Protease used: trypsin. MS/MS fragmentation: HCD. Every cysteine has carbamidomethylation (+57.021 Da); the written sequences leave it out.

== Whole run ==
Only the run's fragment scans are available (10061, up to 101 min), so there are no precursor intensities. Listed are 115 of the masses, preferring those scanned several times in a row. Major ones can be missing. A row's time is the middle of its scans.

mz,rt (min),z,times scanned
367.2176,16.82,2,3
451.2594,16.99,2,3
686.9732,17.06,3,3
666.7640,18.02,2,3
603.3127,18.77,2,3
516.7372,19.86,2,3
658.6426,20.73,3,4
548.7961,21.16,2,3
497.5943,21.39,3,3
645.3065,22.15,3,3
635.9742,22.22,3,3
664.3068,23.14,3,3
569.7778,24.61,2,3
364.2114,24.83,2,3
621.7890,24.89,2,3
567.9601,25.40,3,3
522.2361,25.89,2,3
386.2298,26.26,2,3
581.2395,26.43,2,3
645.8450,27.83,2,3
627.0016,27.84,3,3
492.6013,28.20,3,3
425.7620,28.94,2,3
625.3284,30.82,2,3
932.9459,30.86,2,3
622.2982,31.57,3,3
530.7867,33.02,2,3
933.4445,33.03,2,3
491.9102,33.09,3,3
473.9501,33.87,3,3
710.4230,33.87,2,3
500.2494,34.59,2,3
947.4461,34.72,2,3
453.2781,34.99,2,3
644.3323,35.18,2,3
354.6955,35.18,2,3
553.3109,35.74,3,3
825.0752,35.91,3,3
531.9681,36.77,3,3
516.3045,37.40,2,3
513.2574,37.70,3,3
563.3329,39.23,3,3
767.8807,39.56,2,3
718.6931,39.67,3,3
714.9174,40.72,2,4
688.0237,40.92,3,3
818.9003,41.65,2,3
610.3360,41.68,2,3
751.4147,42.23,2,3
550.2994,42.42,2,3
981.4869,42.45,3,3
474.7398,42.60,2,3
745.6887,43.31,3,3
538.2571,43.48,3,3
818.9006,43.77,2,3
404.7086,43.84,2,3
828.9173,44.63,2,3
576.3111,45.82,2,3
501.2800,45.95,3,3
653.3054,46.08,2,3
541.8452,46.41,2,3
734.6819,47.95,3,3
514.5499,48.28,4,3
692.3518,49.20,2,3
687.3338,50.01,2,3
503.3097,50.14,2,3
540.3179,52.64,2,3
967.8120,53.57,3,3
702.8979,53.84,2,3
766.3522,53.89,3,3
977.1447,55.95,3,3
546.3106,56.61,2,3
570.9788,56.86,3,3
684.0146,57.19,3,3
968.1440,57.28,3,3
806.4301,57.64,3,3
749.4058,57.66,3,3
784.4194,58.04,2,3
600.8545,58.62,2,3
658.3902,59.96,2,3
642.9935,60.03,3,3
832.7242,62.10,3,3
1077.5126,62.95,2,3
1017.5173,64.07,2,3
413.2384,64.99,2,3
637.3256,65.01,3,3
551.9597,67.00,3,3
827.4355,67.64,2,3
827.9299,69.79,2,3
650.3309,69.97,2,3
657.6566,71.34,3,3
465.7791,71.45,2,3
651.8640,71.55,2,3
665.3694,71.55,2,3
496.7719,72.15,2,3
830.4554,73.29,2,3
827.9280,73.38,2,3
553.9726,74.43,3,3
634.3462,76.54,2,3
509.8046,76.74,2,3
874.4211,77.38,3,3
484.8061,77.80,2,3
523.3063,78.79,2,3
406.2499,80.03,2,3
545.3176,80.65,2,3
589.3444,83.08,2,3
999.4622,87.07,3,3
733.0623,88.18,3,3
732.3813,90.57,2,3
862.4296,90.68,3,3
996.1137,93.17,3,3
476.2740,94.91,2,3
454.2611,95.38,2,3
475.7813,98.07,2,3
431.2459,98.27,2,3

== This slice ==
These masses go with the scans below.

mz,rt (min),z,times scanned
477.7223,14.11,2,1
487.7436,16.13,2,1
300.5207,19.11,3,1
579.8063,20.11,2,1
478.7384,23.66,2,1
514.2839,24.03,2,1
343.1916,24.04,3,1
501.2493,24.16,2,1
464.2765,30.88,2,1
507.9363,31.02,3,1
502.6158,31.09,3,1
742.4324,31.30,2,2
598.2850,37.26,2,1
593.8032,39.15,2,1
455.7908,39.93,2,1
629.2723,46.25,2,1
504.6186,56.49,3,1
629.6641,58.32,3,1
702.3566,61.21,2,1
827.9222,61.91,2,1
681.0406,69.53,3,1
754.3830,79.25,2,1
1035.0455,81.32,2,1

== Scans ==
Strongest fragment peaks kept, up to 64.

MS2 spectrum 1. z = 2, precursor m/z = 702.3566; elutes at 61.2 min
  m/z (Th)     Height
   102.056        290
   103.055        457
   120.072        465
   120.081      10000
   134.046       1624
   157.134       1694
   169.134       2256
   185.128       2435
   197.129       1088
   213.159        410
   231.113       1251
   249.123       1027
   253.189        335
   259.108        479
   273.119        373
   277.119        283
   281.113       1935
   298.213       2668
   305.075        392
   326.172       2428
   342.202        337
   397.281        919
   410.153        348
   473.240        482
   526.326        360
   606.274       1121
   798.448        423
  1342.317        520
Ranked matches: {"AILVESGQPVEFD": "firm, 99%"}
Fragment annotation:
102.056 → imm(E)
120.081 → imm(F)
134.046 → y1
157.134 → a2
169.134 → int. PV-CO
185.128 → b2
197.129 → int. PV
213.159 → int. LV
249.123 → int. EF-CO
259.108 → int. EF-H2O
273.119 → int. SGQ
277.119 → int. EF
281.113 → y2
298.213 → b3
326.172 → int. PVE
342.202 → int. LVE
397.281 → b4
410.153 → y3
473.240 → int. PVEF
526.326 → b5
606.274 → y5
798.448 → b8

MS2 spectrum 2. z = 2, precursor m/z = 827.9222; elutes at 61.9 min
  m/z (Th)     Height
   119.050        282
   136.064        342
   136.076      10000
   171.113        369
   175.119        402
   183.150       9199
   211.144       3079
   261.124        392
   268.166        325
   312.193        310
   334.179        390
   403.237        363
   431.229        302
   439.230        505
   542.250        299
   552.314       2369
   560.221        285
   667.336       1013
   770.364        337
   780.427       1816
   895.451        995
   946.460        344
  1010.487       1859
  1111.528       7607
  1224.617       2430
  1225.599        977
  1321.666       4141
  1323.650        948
Ranked matches: unidentified

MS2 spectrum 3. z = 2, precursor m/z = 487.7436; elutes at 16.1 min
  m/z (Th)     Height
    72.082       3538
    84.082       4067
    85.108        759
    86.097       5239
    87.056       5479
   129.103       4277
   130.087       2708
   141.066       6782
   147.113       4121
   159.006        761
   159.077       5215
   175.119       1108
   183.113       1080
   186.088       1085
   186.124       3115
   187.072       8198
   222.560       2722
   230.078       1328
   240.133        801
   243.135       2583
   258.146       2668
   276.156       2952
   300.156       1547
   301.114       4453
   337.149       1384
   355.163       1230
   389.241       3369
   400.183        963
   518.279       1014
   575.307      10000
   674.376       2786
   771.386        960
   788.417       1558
Ranked matches: {"AN[+0.9840]NVGELEK": "firm, 98%"}
Fragment annotation:
72.082 → imm(V)
84.082 → imm(K-NH3)
86.097 → imm(L/I)
87.056 → imm(N)
129.103 → y1-H2O
130.087 → y1-NH3
147.113 → y1
159.077 → a2
187.072 → b2
230.078 → int. N[+0.9840]N
243.135 → int. EL
258.146 → y2-H2O
276.156 → y2
300.156 → int. GEL
301.114 → b3
389.241 → y3
400.183 → b4
518.279 → y4
575.307 → y5
674.376 → y6
771.386 → y7-NH3
788.417 → y7

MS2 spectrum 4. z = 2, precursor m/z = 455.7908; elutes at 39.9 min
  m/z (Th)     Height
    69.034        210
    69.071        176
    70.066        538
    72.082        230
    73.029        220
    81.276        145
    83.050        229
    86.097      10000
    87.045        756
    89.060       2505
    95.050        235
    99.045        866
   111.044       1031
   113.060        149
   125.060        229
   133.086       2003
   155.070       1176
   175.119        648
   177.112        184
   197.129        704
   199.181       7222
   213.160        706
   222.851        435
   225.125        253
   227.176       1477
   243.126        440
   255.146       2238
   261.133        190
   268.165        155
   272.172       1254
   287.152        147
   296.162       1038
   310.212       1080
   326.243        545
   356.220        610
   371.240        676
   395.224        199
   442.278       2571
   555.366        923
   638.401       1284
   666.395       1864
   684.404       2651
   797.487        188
Ranked matches: {"LIT[+27.9949]IAVPR": "good, 90%"}
Fragment annotation:
70.066 → imm(P)
72.082 → imm(V)
86.097 → imm(L/I)
175.119 → y1
197.129 → int. VP
199.181 → a2
227.176 → b2
255.146 → y2-NH3
268.165 → int. AVP
272.172 → y2
356.220 → b3
371.240 → y3
442.278 → y4
555.366 → y5
666.395 → y6-H2O
684.404 → y6
797.487 → y7

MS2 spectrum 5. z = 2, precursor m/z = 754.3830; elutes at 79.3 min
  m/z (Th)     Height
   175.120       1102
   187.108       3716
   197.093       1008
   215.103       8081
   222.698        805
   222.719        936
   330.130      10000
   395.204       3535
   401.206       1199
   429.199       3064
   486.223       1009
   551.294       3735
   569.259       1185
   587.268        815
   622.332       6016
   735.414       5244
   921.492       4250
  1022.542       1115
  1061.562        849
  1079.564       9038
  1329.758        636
Ranked matches: {"N[+0.9840]VDVGTWIAGVGYR": "firm, 98%"}
Fragment annotation:
175.120 → y1
187.108 → a2
197.093 → b2-H2O
215.103 → b2
330.130 → b3
395.204 → y3
401.206 → a4
429.199 → b4
486.223 → b5
551.294 → y5
569.259 → b6-H2O
587.268 → b6
622.332 → y6
735.414 → y7
921.492 → y8
1022.542 → y9
1061.562 → y10-H2O
1079.564 → y10

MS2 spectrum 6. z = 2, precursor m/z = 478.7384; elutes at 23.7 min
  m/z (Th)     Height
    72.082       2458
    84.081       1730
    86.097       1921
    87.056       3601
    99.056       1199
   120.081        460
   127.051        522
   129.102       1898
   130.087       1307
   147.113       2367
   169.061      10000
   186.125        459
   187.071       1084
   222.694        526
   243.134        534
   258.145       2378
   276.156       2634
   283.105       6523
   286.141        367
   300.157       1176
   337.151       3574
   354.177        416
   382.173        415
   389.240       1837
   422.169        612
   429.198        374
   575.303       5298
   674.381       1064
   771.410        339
Relative to scan 3, this peptide measures about 18.01 Da lighter. Shared peaks include that scan's y1, y2, y3 and y5. Moved by the same mass: that scan's b2 to 169.061, b3 to 283.105, b4 to 382.173.
Ranked matches: {"AN[-17.0265]NVGELEK": "fair, 65%", "ANN[-17.0265]VGELEK": "speculative, 5%"}
Too few site-determining ions to place the modification firmly.
Fragment annotation (best match):
72.082 → imm(V)
84.081 → imm(K-NH3)
86.097 → imm(L/I)
87.056 → imm(N)
129.102 → y1-H2O
130.087 → y1-NH3
147.113 → y1
169.061 → b2
187.071 → int. GE
243.134 → int. EL
258.145 → y2-H2O
276.156 → y2
283.105 → b3
286.141 → int. VGE
300.157 → int. GEL
354.177 → a4
382.173 → b4
389.240 → y3
422.169 → b5-NH3
429.198 → int. GELE
575.303 → y5

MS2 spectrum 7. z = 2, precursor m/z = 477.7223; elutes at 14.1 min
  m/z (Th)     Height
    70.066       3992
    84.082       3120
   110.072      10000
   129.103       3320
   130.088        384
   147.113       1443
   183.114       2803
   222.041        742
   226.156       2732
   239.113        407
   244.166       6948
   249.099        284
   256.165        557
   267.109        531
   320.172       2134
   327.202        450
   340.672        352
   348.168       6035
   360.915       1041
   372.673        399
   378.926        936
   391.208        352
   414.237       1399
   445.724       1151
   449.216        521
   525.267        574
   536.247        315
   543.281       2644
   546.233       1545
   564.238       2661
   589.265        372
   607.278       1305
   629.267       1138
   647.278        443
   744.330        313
Ranked matches: {"[-17.0265]-QVHESM[+15.9949]PK": "firm, 99%"}
Fragment annotation:
70.066 → imm(P)
84.082 → imm(K-NH3)
110.072 → imm(H)
129.103 → y1-H2O
130.088 → y1-NH3
147.113 → y1
183.114 → a2
226.156 → y2-H2O
239.113 → int. HE-CO
244.166 → y2
249.099 → int. HE-H2O
267.109 → int. HE
320.172 → a3
327.202 → y3-CH4SO
340.672 → y6-CH4SO^2
348.168 → b3
372.673 → y6^2
414.237 → y4-CH4SO
445.724 → precursor-CH4SO^2
536.247 → a5
543.281 → y5-CH4SO
546.233 → b5-H2O
564.238 → b5
589.265 → y5-H2O
607.278 → y5
647.278 → b6-CH4SO
744.330 → y6

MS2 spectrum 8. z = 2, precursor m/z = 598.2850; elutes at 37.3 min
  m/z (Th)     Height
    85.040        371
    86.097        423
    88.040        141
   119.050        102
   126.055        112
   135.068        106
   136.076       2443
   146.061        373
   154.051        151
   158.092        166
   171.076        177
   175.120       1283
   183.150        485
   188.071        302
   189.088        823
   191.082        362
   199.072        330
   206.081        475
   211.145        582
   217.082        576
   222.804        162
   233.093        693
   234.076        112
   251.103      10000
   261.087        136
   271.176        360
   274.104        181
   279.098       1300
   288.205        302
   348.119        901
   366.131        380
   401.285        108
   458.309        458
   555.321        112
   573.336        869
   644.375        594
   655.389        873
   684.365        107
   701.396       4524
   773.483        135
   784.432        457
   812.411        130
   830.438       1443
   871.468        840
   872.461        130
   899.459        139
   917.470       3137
Ranked matches: {"DYSEGAS[+27.9949]GLLR": "good, 90%"}
Fragment annotation:
86.097 → imm(L/I)
88.040 → a1
136.076 → imm(Y)
158.092 → y1-NH3
175.120 → y1
189.088 → int. SE-CO
199.072 → int. SE-H2O
217.082 → int. SE
251.103 → a2
261.087 → b2-H2O
271.176 → y2-NH3
274.104 → int. SEG
279.098 → b2
288.205 → y2
348.119 → b3-H2O
366.131 → b3
401.285 → y3
458.309 → y4
555.321 → y5-H2O
573.336 → y5
644.375 → y6
684.365 → y7-NH3
701.396 → y7
830.438 → y8
899.459 → y9-H2O
917.470 → y9

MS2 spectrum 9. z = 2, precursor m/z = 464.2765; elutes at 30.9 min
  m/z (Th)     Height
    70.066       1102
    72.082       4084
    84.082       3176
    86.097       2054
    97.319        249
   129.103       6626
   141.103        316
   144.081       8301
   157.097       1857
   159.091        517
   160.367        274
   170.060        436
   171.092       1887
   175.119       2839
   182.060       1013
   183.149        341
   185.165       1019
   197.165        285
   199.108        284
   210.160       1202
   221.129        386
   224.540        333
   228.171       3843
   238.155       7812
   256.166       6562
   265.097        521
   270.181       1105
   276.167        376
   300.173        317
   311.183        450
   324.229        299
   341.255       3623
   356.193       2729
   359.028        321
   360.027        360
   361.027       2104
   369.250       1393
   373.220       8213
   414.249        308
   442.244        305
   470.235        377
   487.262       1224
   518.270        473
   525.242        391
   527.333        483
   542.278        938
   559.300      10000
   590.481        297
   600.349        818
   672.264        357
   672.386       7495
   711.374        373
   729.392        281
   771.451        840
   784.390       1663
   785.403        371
Ranked matches: {"[+27.9949]-KVIWPTR": "tentative, 60%", "K[+27.9949]VIWPTR": "speculative, 30%"}
Too few site-determining ions to place the modification firmly.
Fragment annotation (best match):
70.066 → imm(P)
72.082 → imm(V)
84.082 → imm(K-NH3)
86.097 → imm(L/I)
129.103 → a1
157.097 → b1
159.091 → imm(W)
175.119 → y1
199.108 → int. PT
228.171 → a2
238.155 → b2-H2O
256.166 → b2
276.167 → y2
300.173 → int. IW
341.255 → a3
356.193 → y3-NH3
369.250 → b3
373.220 → y3
542.278 → y4-NH3
559.300 → y4
672.386 → y5
771.451 → y6

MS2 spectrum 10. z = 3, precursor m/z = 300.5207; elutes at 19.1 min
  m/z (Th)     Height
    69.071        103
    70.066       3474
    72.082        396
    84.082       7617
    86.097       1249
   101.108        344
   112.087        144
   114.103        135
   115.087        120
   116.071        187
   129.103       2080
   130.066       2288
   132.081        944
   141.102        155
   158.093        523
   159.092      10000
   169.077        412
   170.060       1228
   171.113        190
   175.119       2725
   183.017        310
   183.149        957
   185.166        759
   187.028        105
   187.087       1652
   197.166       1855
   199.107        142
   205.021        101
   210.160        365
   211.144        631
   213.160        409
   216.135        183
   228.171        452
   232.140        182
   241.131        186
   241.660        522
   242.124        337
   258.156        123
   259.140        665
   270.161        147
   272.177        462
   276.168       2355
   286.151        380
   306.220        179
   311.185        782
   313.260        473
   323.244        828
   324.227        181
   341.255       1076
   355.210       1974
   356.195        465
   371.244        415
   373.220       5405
Ranked matches: {"KVIWPTR": "firm, 98%"}
Fragment annotation:
70.066 → imm(P)
72.082 → imm(V)
84.082 → imm(K-NH3)
86.097 → imm(L/I)
101.108 → a1
112.087 → imm(R-NH3)
158.093 → y1-NH3
159.092 → imm(W)
171.113 → int. PT-CO
175.119 → y1
185.166 → int. VI-CO
199.107 → int. PT
210.160 → b2-H2O
211.144 → b2-NH3
213.160 → int. VI
228.171 → b2
258.156 → y2-H2O
259.140 → y2-NH3
276.168 → y2
313.260 → a3
323.244 → b3-H2O
324.227 → b3-NH3
341.255 → b3
355.210 → y3-H2O
356.195 → y3-NH3
373.220 → y3

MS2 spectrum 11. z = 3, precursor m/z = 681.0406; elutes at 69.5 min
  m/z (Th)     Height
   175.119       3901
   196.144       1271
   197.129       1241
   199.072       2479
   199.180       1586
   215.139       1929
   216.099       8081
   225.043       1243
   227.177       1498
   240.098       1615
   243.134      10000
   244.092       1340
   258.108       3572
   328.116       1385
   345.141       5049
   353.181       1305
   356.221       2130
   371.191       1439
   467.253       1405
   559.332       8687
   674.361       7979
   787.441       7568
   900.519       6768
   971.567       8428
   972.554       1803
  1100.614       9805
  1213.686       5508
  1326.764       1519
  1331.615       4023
Ranked matches: {"TNEQIELLEALLDQQKR": "firm, 99%"}
Fragment annotation:
175.119 → y1
199.072 → b2-NH3
199.180 → int. LL-CO
215.139 → int. IE-CO
216.099 → b2
227.177 → int. LL
240.098 → int. EQ-H2O
243.134 → int. IE
244.092 → int. NE
258.108 → int. EQ
328.116 → b3-NH3
345.141 → b3
353.181 → int. EQI-H2O
356.221 → int. IEL
371.191 → int. EQI
559.332 → y4
674.361 → y5
787.441 → y6
900.519 → y7
971.567 → y8
1100.614 → y9
1213.686 → y10
1326.764 → y11

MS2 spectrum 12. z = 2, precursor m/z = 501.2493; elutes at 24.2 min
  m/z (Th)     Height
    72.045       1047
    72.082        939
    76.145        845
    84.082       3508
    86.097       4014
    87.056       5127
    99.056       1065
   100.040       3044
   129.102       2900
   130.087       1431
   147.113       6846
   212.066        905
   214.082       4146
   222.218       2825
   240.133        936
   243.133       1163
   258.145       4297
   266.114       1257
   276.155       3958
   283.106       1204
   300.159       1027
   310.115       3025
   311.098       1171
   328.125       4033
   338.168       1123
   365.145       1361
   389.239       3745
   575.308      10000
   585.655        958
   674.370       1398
Compared with scan 3, this peptide measures about 27.01 Da heavier. Shared peaks include scan 3's y1, y2, y3, y5 and y6. Moved by the same mass: that scan's b2 to 214.082, b3 to 328.125.
Ranked matches: {"[+27.9949]-ANNVGELEK": "good, 90%"}
Fragment annotation:
72.045 → a1
72.082 → imm(V)
84.082 → imm(K-NH3)
86.097 → imm(L/I)
87.056 → imm(N)
100.040 → b1
129.102 → y1-H2O
130.087 → y1-NH3
147.113 → y1
214.082 → b2
243.133 → int. EL
258.145 → y2-H2O
276.155 → y2
310.115 → b3-H2O
311.098 → b3-NH3
328.125 → b3
389.239 → y3
575.308 → y5
674.370 → y6

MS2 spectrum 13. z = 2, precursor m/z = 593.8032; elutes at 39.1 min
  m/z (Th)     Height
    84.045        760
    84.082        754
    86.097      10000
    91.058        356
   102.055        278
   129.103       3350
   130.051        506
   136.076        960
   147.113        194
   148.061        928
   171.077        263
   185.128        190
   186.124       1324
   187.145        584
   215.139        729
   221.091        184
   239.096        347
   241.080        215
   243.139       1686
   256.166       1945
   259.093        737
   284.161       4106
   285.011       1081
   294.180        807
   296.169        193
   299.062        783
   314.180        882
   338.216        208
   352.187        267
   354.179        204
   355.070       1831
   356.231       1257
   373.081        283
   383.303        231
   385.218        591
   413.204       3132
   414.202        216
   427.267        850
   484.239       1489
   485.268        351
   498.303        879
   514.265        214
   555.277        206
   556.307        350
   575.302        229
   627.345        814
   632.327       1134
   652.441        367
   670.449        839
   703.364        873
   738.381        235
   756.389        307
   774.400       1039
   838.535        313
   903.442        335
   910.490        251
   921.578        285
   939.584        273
Ranked matches: {"[+27.9949]-AAIEAAGGKIEE": "good, 90%"}
Fragment annotation:
84.045 → imm(E-H2O)
84.082 → imm(K-NH3)
86.097 → imm(L/I)
102.055 → imm(E)
130.051 → y1-H2O
148.061 → y1
171.077 → b2
185.128 → int. AI
186.124 → int. GK
256.166 → a3
259.093 → y2-H2O
284.161 → b3
314.180 → int. AGGK
352.187 → y7^2
356.231 → int. GGKI
413.204 → b4
484.239 → b5
555.277 → b6
575.302 → y5
632.327 → y6
703.364 → y7
756.389 → y8-H2O
774.400 → y8
903.442 → y9

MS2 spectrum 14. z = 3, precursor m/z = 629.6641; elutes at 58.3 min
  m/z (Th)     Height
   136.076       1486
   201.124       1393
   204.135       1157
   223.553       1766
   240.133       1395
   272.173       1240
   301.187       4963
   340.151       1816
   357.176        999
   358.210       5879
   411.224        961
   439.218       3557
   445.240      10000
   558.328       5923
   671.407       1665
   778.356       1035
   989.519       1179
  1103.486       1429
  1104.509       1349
Ranked matches: {"[-17.0265]-QDLVYEKEDLLISGPGK": "firm, 99%"}
Fragment annotation:
136.076 → imm(Y)
201.124 → int. IS
204.135 → y2
301.187 → y3
340.151 → b3
358.210 → y4
411.224 → a4
439.218 → b4
445.240 → y5
558.328 → y6
671.407 → y7
1103.486 → b9

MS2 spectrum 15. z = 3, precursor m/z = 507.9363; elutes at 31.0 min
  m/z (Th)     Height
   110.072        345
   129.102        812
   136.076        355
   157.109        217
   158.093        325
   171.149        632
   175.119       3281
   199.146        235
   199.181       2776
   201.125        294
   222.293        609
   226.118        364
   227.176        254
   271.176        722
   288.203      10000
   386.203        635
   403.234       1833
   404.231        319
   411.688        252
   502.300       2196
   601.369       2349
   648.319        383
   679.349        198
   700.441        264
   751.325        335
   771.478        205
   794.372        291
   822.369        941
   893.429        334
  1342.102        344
Ranked matches: {"LINKEDAVVVDLR with a calcium ion in place of two protons (+37.947 Da); the site is not settled": "good, 90%"}
Fragment annotation:
157.109 → y1-H2O
158.093 → y1-NH3
171.149 → int. VV-CO
175.119 → y1
199.146 → int. VV
199.181 → a2
227.176 → b2
271.176 → y2-NH3
288.203 → y2
386.203 → y3-NH3
403.234 → y3
411.688 → b7^2
502.300 → y4
601.369 → y5
648.319 → y11^2
700.441 → y6
751.325 → b6
771.478 → y7
794.372 → a7
822.369 → b7

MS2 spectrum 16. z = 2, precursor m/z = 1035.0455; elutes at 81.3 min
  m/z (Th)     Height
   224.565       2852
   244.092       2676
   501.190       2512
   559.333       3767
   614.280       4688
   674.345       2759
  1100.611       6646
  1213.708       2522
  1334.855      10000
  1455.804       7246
Ranked matches: {"T[+27.9949]NEQIELLEALLDQQKR": "speculative, 20%", "[+27.9949]-TNEQIELLEALLDQQKR": "speculative, 20%"}
Too few site-determining ions to place the modification firmly.
Fragment annotation (best match):
244.092 → b2
501.190 → b4
559.333 → y4
614.280 → b5
674.345 → y5
1100.611 → y9
1213.708 → y10
1455.804 → y12

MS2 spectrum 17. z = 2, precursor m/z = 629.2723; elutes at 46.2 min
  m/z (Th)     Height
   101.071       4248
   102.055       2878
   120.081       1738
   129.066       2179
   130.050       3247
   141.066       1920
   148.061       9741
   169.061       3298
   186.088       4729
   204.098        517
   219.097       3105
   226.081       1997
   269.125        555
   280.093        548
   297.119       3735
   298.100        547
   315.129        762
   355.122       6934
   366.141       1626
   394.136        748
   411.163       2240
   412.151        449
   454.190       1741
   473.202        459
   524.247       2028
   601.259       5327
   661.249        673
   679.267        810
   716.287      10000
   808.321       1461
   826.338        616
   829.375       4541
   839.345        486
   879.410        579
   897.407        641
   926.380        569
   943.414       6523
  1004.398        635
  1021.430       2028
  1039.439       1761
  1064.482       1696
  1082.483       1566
Ranked matches: {"EGQNLDFVGGAE with a sodium ion in place of a proton (+21.982 Da); the site is not settled": "good, 90%"}
Fragment annotation:
101.071 → imm(Q)
102.055 → a1
120.081 → imm(F)
129.066 → int. GA
130.050 → y1-H2O
148.061 → y1
169.061 → b2-H2O
186.088 → int. GQ
219.097 → y2
297.119 → b3-H2O
298.100 → b3-NH3
315.129 → b3
411.163 → b4-H2O
412.151 → b4-NH3
524.247 → b5-H2O
661.249 → b6-H2O
679.267 → b6
716.287 → y7
808.321 → b7-H2O
826.338 → b7
829.375 → y8
926.380 → y9-NH3
943.414 → y9
1021.430 → b10-H2O
1039.439 → b10

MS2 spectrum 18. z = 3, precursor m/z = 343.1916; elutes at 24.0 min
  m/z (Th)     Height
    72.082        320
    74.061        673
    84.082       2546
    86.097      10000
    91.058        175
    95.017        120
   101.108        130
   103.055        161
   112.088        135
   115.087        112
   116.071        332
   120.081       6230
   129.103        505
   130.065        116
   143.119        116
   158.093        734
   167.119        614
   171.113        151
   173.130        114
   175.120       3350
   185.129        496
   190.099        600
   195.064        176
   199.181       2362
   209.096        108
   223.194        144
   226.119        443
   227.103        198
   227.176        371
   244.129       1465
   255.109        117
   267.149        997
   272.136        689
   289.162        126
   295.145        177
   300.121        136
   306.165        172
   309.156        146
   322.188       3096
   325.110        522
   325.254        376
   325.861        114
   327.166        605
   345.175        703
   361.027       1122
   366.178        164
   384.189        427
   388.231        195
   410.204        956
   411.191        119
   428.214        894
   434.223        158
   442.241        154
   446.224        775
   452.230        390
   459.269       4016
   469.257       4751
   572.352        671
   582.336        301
Ranked matches: {"KDTTIFFR": "firm, 99%"}
Fragment annotation:
74.061 → imm(T)
84.082 → imm(K-NH3)
86.097 → imm(L/I)
101.108 → a1
112.088 → imm(R-NH3)
120.081 → imm(F)
158.093 → y1-NH3
175.120 → y1
226.119 → b2-H2O
227.103 → b2-NH3
244.129 → b2
267.149 → int. FF-CO
295.145 → int. FF
322.188 → y2
327.166 → b3-H2O
345.175 → b3
428.214 → b4-H2O
446.224 → b4
452.230 → y3-NH3
469.257 → y3
582.336 → y4

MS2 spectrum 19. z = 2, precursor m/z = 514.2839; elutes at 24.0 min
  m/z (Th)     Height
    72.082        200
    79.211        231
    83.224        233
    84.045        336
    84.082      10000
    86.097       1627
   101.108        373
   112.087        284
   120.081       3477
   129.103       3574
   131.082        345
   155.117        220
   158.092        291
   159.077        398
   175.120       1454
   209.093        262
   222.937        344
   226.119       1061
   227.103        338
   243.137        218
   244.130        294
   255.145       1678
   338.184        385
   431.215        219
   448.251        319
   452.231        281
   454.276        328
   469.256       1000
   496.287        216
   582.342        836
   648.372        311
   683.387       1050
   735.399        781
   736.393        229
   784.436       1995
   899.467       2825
Same neutral mass as scan 18, in a different charge state and at about the same time. Shared peaks include scan 18's b2, y1, y3 and y4.
Ranked matches: {"KDTTIFFR": "firm, 99%"}
Fragment annotation:
84.082 → imm(K-NH3)
86.097 → imm(L/I)
101.108 → a1
112.087 → imm(R-NH3)
120.081 → imm(F)
158.092 → y1-NH3
175.120 → y1
226.119 → b2-H2O
227.103 → b2-NH3
244.130 → b2
431.215 → int. DTTI
452.231 → y3-NH3
469.256 → y3
582.342 → y4
683.387 → y5
784.436 → y6
899.467 → y7

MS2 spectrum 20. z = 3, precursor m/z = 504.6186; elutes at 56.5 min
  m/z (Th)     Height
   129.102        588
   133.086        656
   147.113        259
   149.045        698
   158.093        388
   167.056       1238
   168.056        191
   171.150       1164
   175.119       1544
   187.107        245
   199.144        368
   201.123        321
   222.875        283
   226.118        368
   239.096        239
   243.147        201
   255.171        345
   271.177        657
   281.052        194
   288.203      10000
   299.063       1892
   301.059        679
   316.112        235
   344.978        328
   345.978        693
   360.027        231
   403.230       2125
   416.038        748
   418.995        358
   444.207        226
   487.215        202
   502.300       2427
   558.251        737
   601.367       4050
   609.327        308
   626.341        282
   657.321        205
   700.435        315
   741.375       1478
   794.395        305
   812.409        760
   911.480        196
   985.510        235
Against scan 15, this peptide measures about 9.95 Da lighter. Recurring here: scan 15's y1, y2, y3, y4, y5 and y6. Shifted by that mass: that scan's b6 to 741.375, b7 to 812.409.
Ranked matches: {"[+27.9949]-LINKEDAVVVDLR": "good, 90%"}
Fragment annotation:
158.093 → y1-NH3
171.150 → int. VV-CO
175.119 → y1
199.144 → int. VV
243.147 → int. NK
255.171 → b2
271.177 → y2-NH3
288.203 → y2
316.112 → int. EDA
403.230 → y3
444.207 → int. KEDA
487.215 → int. NKED
502.300 → y4
601.367 → y5
609.327 → b5-NH3
626.341 → b5
700.435 → y6
741.375 → b6
794.395 → b7-H2O
812.409 → b7
911.480 → b8

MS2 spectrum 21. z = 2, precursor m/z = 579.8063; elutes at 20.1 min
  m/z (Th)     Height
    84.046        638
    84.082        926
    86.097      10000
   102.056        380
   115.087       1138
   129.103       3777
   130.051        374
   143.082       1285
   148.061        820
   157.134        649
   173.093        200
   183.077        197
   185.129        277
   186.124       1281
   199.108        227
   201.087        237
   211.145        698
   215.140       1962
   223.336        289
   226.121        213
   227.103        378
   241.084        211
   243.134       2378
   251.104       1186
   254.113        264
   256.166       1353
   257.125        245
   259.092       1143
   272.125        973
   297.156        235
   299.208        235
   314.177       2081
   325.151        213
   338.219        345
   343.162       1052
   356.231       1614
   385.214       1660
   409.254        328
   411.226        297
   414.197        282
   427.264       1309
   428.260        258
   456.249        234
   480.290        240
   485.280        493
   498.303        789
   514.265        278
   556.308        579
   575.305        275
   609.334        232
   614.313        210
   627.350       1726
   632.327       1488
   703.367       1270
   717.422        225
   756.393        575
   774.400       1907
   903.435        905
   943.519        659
Against scan 13, the neutral mass is about 27.99 Da lighter. The peaks in common include scan 13's y1, y5, y6, y7, y8 and y9. Shifted by that mass: scan 13's b2 to 143.082, b3 to 256.166, b4 to 385.214, b5 to 456.249.
Ranked matches: {"AAIEAAGGKIEE": "firm, 99%"}
Fragment annotation:
84.046 → imm(E-H2O)
84.082 → imm(K-NH3)
86.097 → imm(L/I)
102.056 → imm(E)
115.087 → a2
130.051 → y1-H2O
143.082 → b2
148.061 → y1
157.134 → int. AI-CO
173.093 → int. EA-CO
183.077 → int. EA-H2O
185.129 → int. AI
186.124 → int. GK
201.087 → int. EA
215.140 → int. IE-CO
243.134 → int. IE
254.113 → int. EAA-H2O
256.166 → b3
257.125 → int. AAGG
259.092 → y2-H2O
272.125 → int. EAA
299.208 → int. GKI
356.231 → int. GGKI
385.214 → b4
456.249 → b5
575.305 → y5
614.313 → y6-H2O
632.327 → y6
703.367 → y7
756.393 → y8-H2O
774.400 → y8
903.435 → y9

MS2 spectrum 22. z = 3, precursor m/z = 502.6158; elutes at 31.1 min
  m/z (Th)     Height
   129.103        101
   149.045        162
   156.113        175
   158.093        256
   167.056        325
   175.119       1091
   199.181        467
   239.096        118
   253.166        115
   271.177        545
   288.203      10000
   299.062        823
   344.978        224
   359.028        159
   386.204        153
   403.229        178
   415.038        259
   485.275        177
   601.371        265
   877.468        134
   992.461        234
Ranked matches: {"LINKEDAVVVDLR and a sodium ion in place of a proton (+21.982 Da), position not fixed by the fragments": "tentative, 40%"}
Fragment annotation:
158.093 → y1-NH3
175.119 → y1
199.181 → a2
271.177 → y2-NH3
288.203 → y2
386.204 → y3-NH3
403.229 → y3
485.275 → y4-NH3
601.371 → y5

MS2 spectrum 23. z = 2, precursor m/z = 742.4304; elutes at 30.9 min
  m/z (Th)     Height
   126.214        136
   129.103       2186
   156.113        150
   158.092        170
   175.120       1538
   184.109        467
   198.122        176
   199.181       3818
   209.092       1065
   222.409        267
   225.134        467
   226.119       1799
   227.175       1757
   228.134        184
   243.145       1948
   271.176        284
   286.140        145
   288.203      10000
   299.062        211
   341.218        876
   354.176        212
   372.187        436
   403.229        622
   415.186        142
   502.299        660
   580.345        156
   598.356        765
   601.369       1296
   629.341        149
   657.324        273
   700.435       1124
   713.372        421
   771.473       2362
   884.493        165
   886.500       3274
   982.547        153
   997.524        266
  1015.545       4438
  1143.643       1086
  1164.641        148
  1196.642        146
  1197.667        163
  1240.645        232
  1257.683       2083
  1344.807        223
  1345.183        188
Relative to scan 20, the neutral mass is about 27.99 Da lighter. Shared peaks include scan 20's y1, y2, y3, y4, y5 and y6. Moved by the same mass: scan 20's b5 to 598.356, b6 to 713.372.
Ranked matches: {"LINKEDAVVVDLR": "firm, 99%"}
Fragment annotation:
158.092 → y1-NH3
175.120 → y1
199.181 → a2
227.175 → b2
228.134 → int. IN
243.145 → int. NK
271.176 → y2-NH3
286.140 → int. DAV
288.203 → y2
341.218 → b3
354.176 → int. NKE-H2O
372.187 → int. NKE
403.229 → y3
502.299 → y4
580.345 → b5-H2O
598.356 → b5
601.369 → y5
629.341 → y11^2
700.435 → y6
713.372 → b6
771.473 → y7
886.500 → y8
982.547 → b9
997.524 → y9-H2O
1015.545 → y9
1143.643 → y10
1196.642 → b11
1240.645 → y11-NH3
1257.683 → y11

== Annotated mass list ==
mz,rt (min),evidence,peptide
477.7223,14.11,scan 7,[-17.0265]-QVHESM[+15.9949]PK
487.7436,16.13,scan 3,AN[+0.9840]NVGELEK
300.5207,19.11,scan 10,KVIWPTR
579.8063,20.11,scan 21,AAIEAAGGKIEE
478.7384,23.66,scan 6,AN[-17.0265]NVGELEK (uncertain)
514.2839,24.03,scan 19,KDTTIFFR
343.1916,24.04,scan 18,KDTTIFFR
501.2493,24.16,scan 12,[+27.9949]-ANNVGELEK
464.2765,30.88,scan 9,[+27.9949]-KVIWPTR (site uncertain)
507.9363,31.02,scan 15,"LINKEDAVVVDLR plus a calcium ion in place of two protons (+37.947 Da), site not determined"
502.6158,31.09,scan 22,"LINKEDAVVVDLR and a sodium ion in place of a proton (+21.982 Da), position not fixed by the fragments (only a guess)"
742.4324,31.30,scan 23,LINKEDAVVVDLR
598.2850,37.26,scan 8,DYSEGAS[+27.9949]GLLR
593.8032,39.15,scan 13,[+27.9949]-AAIEAAGGKIEE
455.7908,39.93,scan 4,LIT[+27.9949]IAVPR
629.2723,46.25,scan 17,EGQNLDFVGGAE with a sodium ion in place of a proton (+21.982 Da); the site is not settled
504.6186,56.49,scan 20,[+27.9949]-LINKEDAVVVDLR
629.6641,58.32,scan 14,[-17.0265]-QDLVYEKEDLLISGPGK
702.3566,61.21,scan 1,AILVESGQPVEFD
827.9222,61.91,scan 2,unassigned
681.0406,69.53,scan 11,TNEQIELLEALLDQQKR
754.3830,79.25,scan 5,N[+0.9840]VDVGTWIAGVGYR
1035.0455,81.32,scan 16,T[+27.9949]NEQIELLEALLDQQKR (only a guess)